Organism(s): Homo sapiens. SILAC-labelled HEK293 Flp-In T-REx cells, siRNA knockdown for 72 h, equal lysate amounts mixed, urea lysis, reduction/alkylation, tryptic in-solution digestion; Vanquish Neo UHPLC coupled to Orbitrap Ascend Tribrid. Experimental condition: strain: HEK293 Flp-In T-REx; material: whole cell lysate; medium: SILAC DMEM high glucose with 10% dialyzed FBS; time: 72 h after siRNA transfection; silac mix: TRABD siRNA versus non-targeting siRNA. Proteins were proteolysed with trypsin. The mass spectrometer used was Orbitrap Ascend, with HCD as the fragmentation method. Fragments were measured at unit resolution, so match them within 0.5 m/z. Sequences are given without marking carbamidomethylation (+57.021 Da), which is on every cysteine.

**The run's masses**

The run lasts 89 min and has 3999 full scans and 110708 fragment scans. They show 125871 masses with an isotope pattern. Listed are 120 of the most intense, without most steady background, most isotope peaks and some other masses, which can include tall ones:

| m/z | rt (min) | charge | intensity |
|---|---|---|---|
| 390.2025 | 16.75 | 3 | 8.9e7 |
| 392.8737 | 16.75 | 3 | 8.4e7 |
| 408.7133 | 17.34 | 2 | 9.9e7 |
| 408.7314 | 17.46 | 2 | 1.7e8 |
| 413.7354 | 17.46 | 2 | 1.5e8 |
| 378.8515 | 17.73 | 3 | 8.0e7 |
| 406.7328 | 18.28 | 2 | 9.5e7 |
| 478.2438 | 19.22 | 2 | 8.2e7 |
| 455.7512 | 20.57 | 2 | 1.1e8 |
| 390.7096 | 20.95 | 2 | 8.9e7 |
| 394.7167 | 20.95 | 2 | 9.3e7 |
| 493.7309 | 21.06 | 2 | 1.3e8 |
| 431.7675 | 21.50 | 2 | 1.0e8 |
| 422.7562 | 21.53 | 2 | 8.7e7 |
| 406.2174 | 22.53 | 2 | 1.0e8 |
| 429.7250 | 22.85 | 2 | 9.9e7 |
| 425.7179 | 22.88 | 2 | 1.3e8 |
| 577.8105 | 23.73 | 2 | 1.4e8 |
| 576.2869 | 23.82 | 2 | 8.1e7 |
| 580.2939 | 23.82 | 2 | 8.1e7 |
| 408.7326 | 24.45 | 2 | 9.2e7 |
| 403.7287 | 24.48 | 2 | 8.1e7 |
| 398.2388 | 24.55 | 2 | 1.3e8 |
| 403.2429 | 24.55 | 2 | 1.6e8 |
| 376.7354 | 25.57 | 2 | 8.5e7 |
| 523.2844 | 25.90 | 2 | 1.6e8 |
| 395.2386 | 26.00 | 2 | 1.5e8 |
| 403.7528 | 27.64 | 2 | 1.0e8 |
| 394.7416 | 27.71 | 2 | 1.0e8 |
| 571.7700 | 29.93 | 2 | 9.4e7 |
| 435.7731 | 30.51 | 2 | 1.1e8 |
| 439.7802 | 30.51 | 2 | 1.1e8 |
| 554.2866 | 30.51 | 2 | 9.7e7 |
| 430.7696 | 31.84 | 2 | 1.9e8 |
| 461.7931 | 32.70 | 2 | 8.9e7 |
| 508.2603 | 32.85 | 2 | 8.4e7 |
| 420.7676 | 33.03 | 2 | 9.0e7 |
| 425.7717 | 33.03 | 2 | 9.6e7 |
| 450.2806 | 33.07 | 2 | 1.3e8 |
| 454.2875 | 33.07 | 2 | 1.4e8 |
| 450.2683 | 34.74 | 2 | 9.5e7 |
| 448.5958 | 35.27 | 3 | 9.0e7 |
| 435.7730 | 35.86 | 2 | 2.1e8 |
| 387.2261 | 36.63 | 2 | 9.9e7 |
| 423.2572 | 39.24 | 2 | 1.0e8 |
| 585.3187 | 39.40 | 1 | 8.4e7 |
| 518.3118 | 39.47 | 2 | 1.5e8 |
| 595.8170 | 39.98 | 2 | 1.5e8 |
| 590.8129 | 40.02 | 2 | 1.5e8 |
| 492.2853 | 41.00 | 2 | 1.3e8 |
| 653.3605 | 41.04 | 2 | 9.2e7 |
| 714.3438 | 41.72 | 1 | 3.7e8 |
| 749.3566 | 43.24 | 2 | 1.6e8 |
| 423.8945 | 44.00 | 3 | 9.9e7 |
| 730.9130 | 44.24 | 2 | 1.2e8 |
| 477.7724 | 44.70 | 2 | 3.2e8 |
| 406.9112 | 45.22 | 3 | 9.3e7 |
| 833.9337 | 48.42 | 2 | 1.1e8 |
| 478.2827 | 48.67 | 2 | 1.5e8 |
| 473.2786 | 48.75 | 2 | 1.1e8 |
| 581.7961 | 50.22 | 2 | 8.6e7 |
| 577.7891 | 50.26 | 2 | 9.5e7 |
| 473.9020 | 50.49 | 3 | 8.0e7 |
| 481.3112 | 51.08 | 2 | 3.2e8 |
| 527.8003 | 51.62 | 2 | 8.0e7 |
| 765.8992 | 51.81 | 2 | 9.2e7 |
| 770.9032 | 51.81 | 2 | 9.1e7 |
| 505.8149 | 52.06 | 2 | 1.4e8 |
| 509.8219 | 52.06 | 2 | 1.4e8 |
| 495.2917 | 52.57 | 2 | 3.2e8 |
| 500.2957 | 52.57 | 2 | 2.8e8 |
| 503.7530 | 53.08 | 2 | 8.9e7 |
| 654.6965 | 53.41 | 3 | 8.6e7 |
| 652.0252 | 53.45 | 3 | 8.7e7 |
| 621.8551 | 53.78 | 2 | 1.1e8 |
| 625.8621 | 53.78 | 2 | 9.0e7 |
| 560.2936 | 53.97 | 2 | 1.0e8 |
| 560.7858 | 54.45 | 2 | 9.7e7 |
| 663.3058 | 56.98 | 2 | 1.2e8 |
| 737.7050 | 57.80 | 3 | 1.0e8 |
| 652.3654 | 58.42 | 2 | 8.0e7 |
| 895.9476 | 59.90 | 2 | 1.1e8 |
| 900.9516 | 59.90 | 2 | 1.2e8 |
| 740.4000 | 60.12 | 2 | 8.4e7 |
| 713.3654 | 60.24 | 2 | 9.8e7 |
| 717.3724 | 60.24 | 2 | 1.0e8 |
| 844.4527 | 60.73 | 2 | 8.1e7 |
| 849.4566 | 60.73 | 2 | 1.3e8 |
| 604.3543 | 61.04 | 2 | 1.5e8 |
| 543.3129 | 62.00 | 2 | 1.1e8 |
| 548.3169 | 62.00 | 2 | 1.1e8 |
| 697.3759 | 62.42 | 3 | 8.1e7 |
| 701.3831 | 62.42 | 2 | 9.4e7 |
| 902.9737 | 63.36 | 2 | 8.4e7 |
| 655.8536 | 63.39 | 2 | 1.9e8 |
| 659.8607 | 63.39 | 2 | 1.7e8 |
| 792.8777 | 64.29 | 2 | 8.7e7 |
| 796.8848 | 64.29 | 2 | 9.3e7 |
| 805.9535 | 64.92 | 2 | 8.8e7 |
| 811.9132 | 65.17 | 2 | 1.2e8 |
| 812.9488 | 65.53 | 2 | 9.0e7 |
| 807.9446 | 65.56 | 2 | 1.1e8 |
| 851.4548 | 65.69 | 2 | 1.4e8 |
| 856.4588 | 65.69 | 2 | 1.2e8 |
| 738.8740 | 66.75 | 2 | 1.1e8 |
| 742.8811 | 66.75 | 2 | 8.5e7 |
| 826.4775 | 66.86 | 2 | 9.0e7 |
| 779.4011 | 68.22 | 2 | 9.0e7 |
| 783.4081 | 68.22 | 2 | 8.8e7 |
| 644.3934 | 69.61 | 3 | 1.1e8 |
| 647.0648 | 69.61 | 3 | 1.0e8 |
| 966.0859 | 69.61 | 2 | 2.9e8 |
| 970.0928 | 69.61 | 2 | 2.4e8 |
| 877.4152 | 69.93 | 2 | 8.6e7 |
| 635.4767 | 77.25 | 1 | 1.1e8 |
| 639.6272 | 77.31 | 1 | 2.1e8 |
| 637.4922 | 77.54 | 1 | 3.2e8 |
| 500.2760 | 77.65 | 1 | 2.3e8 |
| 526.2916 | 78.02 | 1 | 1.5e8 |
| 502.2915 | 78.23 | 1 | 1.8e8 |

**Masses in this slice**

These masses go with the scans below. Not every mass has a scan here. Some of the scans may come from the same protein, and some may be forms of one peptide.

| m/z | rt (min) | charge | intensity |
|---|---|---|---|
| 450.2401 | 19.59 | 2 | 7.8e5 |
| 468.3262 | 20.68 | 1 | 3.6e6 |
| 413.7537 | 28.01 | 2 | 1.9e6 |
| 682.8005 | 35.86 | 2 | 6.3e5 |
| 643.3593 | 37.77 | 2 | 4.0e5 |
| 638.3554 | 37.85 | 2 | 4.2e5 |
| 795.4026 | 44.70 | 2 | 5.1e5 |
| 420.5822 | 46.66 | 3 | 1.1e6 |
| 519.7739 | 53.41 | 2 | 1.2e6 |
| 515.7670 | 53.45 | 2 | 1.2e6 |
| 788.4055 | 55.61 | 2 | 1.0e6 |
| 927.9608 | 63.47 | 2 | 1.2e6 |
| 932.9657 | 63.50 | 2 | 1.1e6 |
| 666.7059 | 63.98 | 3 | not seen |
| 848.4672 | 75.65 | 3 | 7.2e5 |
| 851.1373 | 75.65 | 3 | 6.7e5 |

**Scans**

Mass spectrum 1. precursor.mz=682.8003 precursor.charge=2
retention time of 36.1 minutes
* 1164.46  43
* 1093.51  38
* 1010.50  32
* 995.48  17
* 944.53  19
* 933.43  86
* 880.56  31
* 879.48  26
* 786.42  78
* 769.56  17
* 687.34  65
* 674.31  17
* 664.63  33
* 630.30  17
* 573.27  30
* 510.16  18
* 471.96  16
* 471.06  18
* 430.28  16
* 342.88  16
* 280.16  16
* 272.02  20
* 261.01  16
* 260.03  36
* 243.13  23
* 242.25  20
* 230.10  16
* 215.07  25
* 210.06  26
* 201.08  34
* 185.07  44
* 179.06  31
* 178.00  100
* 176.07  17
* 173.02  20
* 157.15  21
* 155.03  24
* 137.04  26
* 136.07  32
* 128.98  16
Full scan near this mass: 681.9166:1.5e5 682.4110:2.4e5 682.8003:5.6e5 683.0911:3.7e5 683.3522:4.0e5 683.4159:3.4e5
Sequence: AEACFVNCVER(+10.01) [99%]
Peak identities:
mz,ion
933.43,y7
786.42,y6
687.34,y5
185.07,y1
1164.46,y9
1093.51,y8
201.08,b2
573.27,y4
272.02,b3
173.02,a2

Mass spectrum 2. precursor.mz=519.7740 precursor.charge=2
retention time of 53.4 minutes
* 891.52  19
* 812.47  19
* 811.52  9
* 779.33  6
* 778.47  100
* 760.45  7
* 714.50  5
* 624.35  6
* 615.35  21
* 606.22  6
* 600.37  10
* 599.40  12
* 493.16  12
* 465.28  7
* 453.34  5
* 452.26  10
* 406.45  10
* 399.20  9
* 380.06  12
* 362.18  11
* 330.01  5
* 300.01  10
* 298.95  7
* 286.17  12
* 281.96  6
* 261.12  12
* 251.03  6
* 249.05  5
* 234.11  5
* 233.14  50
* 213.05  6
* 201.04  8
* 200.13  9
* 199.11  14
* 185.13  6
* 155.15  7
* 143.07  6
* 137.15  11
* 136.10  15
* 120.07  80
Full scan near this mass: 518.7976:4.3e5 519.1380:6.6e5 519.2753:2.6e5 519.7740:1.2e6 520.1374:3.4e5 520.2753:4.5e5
Sequence: FLYSELMK(+8.01) [99%]
Peak identities:
mz,ion
778.47,y6
233.14,a2
615.35,y5
891.52,y7
136.10,Y immonium
286.17,y2
261.12,b2
399.20,y3
155.15,y1
760.45,y6-18
779.33,y6 isotope

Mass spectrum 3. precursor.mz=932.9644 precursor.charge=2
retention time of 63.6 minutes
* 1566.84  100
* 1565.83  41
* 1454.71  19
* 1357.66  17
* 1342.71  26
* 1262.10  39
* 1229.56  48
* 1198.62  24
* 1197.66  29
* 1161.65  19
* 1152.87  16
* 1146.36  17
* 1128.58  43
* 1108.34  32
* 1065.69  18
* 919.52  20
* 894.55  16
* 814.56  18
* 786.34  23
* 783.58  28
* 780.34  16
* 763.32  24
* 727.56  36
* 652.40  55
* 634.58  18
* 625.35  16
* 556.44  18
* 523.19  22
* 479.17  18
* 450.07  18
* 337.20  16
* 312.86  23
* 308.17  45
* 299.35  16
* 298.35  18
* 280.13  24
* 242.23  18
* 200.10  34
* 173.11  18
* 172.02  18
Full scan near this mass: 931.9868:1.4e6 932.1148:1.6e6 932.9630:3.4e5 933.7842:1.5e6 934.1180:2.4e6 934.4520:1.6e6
Sequence: CFNTLTNSFQPSLLGR(+10.01) [90%]
Peak identities:
mz,ion
652.40,y6
1229.56,y11
308.17,b2
1128.58,y10
1342.71,y12
763.32,y7-17
280.13,a2
523.19,b4
242.23,y2
337.20,y3-18
780.34,y7

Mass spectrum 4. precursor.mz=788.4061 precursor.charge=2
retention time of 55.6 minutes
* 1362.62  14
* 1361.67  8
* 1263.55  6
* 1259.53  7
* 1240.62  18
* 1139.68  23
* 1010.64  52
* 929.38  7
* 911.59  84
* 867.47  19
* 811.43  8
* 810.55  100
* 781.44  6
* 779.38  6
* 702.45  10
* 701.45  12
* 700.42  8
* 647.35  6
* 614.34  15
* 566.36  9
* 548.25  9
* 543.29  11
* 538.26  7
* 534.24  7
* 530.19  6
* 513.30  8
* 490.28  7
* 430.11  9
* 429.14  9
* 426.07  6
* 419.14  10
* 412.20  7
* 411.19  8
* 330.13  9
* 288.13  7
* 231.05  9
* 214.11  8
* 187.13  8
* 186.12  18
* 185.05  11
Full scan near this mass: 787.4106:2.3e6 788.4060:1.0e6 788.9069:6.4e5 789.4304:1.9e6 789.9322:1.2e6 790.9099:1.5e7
Sequence: MGFTEVTPVTGASLR(+10.01) [99%]
Peak identities:
mz,ion
810.55,y8
911.59,y9
1010.64,y10
1139.68,y11
1240.62,y12
614.34,y6
185.05,y1
419.14,b4-18
548.25,b5-18
566.36,b5
811.43,y8 isotope
513.30,y5
538.26,a5
779.38,prec-18^2
647.35,b6-18

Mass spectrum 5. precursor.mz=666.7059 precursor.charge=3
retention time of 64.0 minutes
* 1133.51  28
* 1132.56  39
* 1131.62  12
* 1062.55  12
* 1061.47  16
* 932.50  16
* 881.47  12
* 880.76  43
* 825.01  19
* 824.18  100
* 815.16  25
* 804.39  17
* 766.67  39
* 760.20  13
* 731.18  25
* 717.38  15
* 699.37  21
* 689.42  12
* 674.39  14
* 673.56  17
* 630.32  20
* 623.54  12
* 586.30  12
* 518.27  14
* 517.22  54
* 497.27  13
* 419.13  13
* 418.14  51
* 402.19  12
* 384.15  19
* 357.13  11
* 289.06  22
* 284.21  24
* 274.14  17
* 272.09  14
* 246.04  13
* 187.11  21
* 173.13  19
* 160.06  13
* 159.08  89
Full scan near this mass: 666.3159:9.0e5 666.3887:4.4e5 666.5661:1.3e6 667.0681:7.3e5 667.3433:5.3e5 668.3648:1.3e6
Sequence: no confident match

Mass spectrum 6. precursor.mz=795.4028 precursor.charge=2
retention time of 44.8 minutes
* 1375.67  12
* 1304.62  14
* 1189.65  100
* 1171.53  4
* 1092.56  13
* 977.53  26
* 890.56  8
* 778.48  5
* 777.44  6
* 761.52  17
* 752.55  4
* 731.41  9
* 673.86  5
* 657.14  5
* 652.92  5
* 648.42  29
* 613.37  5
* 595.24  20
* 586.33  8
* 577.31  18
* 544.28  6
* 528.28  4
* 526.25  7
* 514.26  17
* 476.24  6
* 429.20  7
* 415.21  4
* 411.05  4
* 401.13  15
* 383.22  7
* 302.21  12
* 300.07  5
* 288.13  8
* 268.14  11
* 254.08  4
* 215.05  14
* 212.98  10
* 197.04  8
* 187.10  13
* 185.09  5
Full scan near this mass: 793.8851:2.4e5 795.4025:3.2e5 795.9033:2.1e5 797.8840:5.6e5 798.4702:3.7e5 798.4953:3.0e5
Sequence: LTADPDSEIATTSLR [99%]
Peak identities:
mz,ion
1189.65,y11
648.42,y6
977.53,y9
595.24,b6-18
577.31,y5
761.52,y7
401.13,b4
215.05,b2
1304.62,y12
1092.56,y10
187.10,a2
1375.67,y13
268.14,b3-18
890.56,y8
197.04,b2-18
586.33,y11-18^2
288.13,y2
383.22,b4-18
476.24,y4
613.37,b6
652.92,y12^2
1171.53,y11-18

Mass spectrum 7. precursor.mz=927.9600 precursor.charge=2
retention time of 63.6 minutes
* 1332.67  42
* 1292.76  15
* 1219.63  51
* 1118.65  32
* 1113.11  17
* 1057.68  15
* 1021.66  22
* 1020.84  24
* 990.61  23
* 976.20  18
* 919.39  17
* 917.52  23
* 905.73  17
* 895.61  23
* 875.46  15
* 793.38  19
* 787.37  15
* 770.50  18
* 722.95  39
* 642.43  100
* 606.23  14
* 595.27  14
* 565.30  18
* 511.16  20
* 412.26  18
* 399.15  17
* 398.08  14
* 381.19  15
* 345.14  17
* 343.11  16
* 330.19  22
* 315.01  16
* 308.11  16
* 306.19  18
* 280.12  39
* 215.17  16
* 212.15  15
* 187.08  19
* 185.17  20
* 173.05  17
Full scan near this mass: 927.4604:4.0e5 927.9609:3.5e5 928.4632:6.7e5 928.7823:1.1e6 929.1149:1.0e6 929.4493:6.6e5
Against scan 3, this peptide measures about 10.01 Da lighter. Shared peaks include scan 3's b2. Moved by the same mass: scan 3's y6 to 642.43, y7 to 770.50, y10 to 1118.65, y11 to 1219.63, y12 to 1332.67.
Sequence: CFNTLTNSFQPSLLGR [99%]
Peak identities:
mz,ion
642.43,y6
1219.63,y11
1332.67,y12
280.12,a2
1118.65,y10
917.52,y8
770.50,y7
345.14,y3
215.17,y2-17
308.11,b2

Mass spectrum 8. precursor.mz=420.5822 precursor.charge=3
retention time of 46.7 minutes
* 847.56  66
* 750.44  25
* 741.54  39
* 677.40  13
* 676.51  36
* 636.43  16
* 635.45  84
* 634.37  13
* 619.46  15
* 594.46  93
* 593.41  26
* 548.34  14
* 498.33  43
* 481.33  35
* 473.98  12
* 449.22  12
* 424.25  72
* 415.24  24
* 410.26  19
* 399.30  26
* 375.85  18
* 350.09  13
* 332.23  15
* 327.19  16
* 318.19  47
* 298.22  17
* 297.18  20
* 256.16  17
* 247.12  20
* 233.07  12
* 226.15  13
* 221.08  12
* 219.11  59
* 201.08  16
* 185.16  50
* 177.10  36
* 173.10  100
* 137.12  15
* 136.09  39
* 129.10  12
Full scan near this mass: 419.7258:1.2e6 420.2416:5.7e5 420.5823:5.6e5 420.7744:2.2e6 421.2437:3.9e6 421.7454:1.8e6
Sequence: SLLVPDHVITR(+10.01) [99%]
Peak identities:
mz,ion
173.10,a2
635.45,y5
424.25,y7^2
847.56,y7
185.16,y1
318.19,y5^2
498.33,y4
481.33,y4-17
399.30,y3
750.44,y6
375.85,y6^2
256.16,b5^2
201.08,b2
636.43,y5 isotope
473.98,y8^2

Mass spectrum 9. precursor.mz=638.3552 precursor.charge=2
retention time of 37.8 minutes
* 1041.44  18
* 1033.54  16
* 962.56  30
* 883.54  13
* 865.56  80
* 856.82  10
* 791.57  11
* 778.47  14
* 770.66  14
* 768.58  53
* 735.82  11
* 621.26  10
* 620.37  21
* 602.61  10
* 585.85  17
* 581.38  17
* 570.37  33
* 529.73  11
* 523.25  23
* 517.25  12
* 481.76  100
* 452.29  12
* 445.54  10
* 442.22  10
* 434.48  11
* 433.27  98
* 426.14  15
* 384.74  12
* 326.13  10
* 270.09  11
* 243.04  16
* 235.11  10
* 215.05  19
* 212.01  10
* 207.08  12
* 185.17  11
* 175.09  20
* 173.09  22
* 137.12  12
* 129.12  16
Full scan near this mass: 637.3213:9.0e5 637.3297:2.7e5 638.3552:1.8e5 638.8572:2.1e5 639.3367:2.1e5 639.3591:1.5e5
Sequence: LEAPPPTPGQLR [99%]
Peak identities:
mz,ion
481.76,y9^2
433.27,y8^2
865.56,y8
768.58,y7
570.37,y5
962.56,y9
175.09,y1
215.05,a2
1033.54,y10
243.04,b2
384.74,y7^2
517.25,y10^2

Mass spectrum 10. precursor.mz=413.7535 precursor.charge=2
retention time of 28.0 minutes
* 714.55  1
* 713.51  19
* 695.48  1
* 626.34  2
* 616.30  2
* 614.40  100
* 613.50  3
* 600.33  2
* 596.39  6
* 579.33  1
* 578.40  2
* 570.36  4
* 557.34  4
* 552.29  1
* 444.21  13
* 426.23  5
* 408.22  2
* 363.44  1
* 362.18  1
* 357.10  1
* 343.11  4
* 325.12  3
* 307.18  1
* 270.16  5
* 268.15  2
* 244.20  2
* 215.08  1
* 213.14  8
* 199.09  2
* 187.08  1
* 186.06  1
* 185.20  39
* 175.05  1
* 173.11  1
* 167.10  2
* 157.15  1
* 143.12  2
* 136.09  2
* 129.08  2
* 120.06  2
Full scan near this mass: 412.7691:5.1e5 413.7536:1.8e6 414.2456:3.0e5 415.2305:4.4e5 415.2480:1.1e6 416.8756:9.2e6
Sequence: LVGLTGTR(+10.01) [99%]
Peak identities:
mz,ion
614.40,y6
185.20,a2 or y1
713.51,y7
444.21,y4
213.14,b2
596.39,y6-18
270.16,b3
426.23,y4-18
557.34,y5
343.11,y3
325.12,y3-18
167.10,y1-18
714.55,y7 isotope

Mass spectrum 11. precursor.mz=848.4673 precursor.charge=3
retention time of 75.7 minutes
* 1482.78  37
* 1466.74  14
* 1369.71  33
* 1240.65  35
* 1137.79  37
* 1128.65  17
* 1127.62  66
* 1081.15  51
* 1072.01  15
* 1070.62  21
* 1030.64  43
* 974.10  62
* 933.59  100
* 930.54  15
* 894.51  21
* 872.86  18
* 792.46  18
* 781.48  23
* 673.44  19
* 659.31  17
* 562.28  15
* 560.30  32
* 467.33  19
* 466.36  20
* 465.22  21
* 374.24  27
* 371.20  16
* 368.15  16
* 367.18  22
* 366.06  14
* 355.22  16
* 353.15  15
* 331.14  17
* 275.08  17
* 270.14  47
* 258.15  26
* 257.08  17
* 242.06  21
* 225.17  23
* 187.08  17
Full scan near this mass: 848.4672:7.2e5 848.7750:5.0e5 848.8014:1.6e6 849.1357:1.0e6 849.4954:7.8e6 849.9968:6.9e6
Sequence: VGILTLSDYVLELGHPYLWVQK [99%]
Peak identities:
mz,ion
933.59,y7
1127.62,y9
974.10,y16^2
1081.15,y18^2
270.14,b3
1030.64,y17^2
1482.78,y12
1137.79,y19^2
1240.65,y10
1369.71,y11
560.30,y4
374.24,y3
258.15,y2-17
781.48,b8-18
1070.62,y8
673.44,y5
872.86,y14^2
257.08,y2-18
1128.65,y9 isotope
275.08,y2
355.22,a4
930.54,y15^2

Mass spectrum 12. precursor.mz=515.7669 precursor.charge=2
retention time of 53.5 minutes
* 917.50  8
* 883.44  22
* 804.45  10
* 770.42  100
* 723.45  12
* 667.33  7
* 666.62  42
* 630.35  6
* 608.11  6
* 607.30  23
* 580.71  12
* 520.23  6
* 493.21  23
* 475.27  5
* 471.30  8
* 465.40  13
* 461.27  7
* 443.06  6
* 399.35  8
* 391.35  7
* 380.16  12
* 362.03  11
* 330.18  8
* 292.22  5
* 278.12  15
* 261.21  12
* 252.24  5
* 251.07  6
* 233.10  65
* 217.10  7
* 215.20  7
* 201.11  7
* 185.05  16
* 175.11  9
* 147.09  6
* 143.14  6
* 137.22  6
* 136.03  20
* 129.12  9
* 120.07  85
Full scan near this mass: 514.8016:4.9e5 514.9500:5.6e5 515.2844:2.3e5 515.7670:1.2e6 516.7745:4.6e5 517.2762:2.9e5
Compared with scan 2, this peptide measures about 8.01 Da lighter. The peaks in common include scan 2's b2. Shifted by that mass: that scan's y1 to 147.09, y2 to 278.12, y3 to 391.35, y5 to 607.30, y6 to 770.42.
Sequence: FLYSELMK [99%]
Peak identities:
mz,ion
770.42,y6
233.10,a2
607.30,y5
493.21,b4-18
883.44,y7
136.03,Y immonium
278.12,y2
261.21,b2
129.12,y1-18
391.35,y3
520.23,y4
147.09,y1
608.11,y5 isotope

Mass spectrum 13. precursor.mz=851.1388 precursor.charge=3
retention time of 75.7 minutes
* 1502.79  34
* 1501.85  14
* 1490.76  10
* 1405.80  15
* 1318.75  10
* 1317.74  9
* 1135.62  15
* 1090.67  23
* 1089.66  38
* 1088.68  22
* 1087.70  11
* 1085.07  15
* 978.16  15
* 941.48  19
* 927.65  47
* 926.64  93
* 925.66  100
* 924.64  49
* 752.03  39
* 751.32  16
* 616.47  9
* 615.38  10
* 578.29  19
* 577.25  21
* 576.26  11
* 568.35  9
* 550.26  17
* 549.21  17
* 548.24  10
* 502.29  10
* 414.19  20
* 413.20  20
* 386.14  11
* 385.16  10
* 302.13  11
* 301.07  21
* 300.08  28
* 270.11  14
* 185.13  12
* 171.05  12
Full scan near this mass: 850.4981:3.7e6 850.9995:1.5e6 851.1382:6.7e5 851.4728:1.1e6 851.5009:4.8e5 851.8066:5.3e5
Against scan 11, the neutral mass is about 8.01 Da heavier. The peaks in common include scan 11's b3. Moved by the same mass, divided by the ion's charge: that scan's y4 to 568.35, y7 to 941.48, y9 to 1135.62, y12 to 1490.76, y16^2 to 978.16.
Sequence: VGILTLSDYVLELGHPYLWVQK(+8.01) [90%]
Peak identities:
mz,ion
925.66,y15-18^2
941.48,y7
550.26,y4-18
1085.07,y18^2
978.16,y16^2
1135.62,y9
270.11,b3
1490.76,y12
568.35,y4

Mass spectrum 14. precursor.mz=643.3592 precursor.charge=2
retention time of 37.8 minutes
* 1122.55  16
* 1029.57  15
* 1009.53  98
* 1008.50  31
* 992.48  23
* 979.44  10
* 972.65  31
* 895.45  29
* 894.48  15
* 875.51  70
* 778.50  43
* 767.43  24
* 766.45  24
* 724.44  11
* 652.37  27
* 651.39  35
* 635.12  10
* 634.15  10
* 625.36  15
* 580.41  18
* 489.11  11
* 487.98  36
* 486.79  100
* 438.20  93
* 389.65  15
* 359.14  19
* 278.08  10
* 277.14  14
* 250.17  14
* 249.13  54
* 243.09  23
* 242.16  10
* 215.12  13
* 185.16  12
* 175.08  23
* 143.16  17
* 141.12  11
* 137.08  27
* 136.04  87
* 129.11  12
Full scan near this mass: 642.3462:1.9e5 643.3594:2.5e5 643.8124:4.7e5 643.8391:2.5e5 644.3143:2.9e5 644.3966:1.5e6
Compared with scan 9, this peptide measures about 10.01 Da heavier. Recurring here: that scan's b2. Moved by the same mass, divided by the ion's charge: that scan's y1 to 185.16, y5 to 580.41, y7 to 778.50, y8 to 875.51, y8^2 to 438.20.
Sequence: LEAPPPTPGQLR(+10.01) [99%]
Peak identities:
mz,ion
486.79,y9^2
438.20,y8^2
875.51,y8
778.50,y7
972.65,y9
243.09,b2
580.41,y5
215.12,a2
185.16,y1

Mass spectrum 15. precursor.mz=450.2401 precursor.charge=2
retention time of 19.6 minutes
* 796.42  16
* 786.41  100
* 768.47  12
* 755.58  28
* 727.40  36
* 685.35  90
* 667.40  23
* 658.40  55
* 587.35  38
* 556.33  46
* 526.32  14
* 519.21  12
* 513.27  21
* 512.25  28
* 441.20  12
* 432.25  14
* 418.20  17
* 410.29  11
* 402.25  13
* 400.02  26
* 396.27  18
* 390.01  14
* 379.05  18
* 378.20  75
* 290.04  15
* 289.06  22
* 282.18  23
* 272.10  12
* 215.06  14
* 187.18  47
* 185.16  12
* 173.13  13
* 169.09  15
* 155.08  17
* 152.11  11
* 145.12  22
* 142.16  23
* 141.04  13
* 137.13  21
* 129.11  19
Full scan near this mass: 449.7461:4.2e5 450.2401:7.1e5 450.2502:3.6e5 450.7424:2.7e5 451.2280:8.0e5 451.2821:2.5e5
Sequence: LTECQLK(+8.01) [99%]
Peak identities:
mz,ion
786.41,y6
685.35,y5
378.20,y3-18
187.18,a2
556.33,y4
727.40,b6-18
137.13,y1-18
396.27,y3
379.05,y3-18 isotope
155.08,y1
215.06,b2
441.20,prec-18^2

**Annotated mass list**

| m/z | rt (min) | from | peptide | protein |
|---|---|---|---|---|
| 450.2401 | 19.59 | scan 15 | LTECQLK(+8.01) | ADAR |
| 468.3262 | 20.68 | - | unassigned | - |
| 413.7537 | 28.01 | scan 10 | LVGLTGTR(+10.01) | SCO1 |
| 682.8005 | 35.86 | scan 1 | AEACFVNCVER(+10.01) | TIMM8A |
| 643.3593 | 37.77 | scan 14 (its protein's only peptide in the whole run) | LEAPPPTPGQLR(+10.01) | TMEM65 (rests on one peptide) |
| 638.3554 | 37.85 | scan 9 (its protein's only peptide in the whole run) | LEAPPPTPGQLR | TMEM65 (rests on one peptide) |
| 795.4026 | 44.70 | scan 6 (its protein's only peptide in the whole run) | LTADPDSEIATTSLR | PIAS1 (or a close relative) (rests on one peptide) |
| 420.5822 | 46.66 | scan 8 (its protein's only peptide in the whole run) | SLLVPDHVITR(+10.01) | AK4 (rests on one peptide) |
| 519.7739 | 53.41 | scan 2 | FLYSELMK(+8.01) | ADAR |
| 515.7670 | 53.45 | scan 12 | FLYSELMK | ADAR |
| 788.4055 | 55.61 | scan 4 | MGFTEVTPVTGASLR(+10.01) | ADAR |
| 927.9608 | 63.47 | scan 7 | CFNTLTNSFQPSLLGR | ADAR |
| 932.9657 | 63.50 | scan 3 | CFNTLTNSFQPSLLGR(+10.01) | ADAR |
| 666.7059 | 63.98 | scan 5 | unassigned | - |
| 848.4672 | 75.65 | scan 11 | VGILTLSDYVLELGHPYLWVQK | THOC5 |
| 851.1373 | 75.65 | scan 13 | VGILTLSDYVLELGHPYLWVQK(+8.01) | THOC5 |

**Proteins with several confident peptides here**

- Scans 2, 3, 4, 7, 12 and 15: 4 peptides of Double-stranded RNA-specific adenosine deaminase (ADAR, P55265). These scans cover residues 496-502, 802-816, 851-866 and 922-929 of its 1226 residues.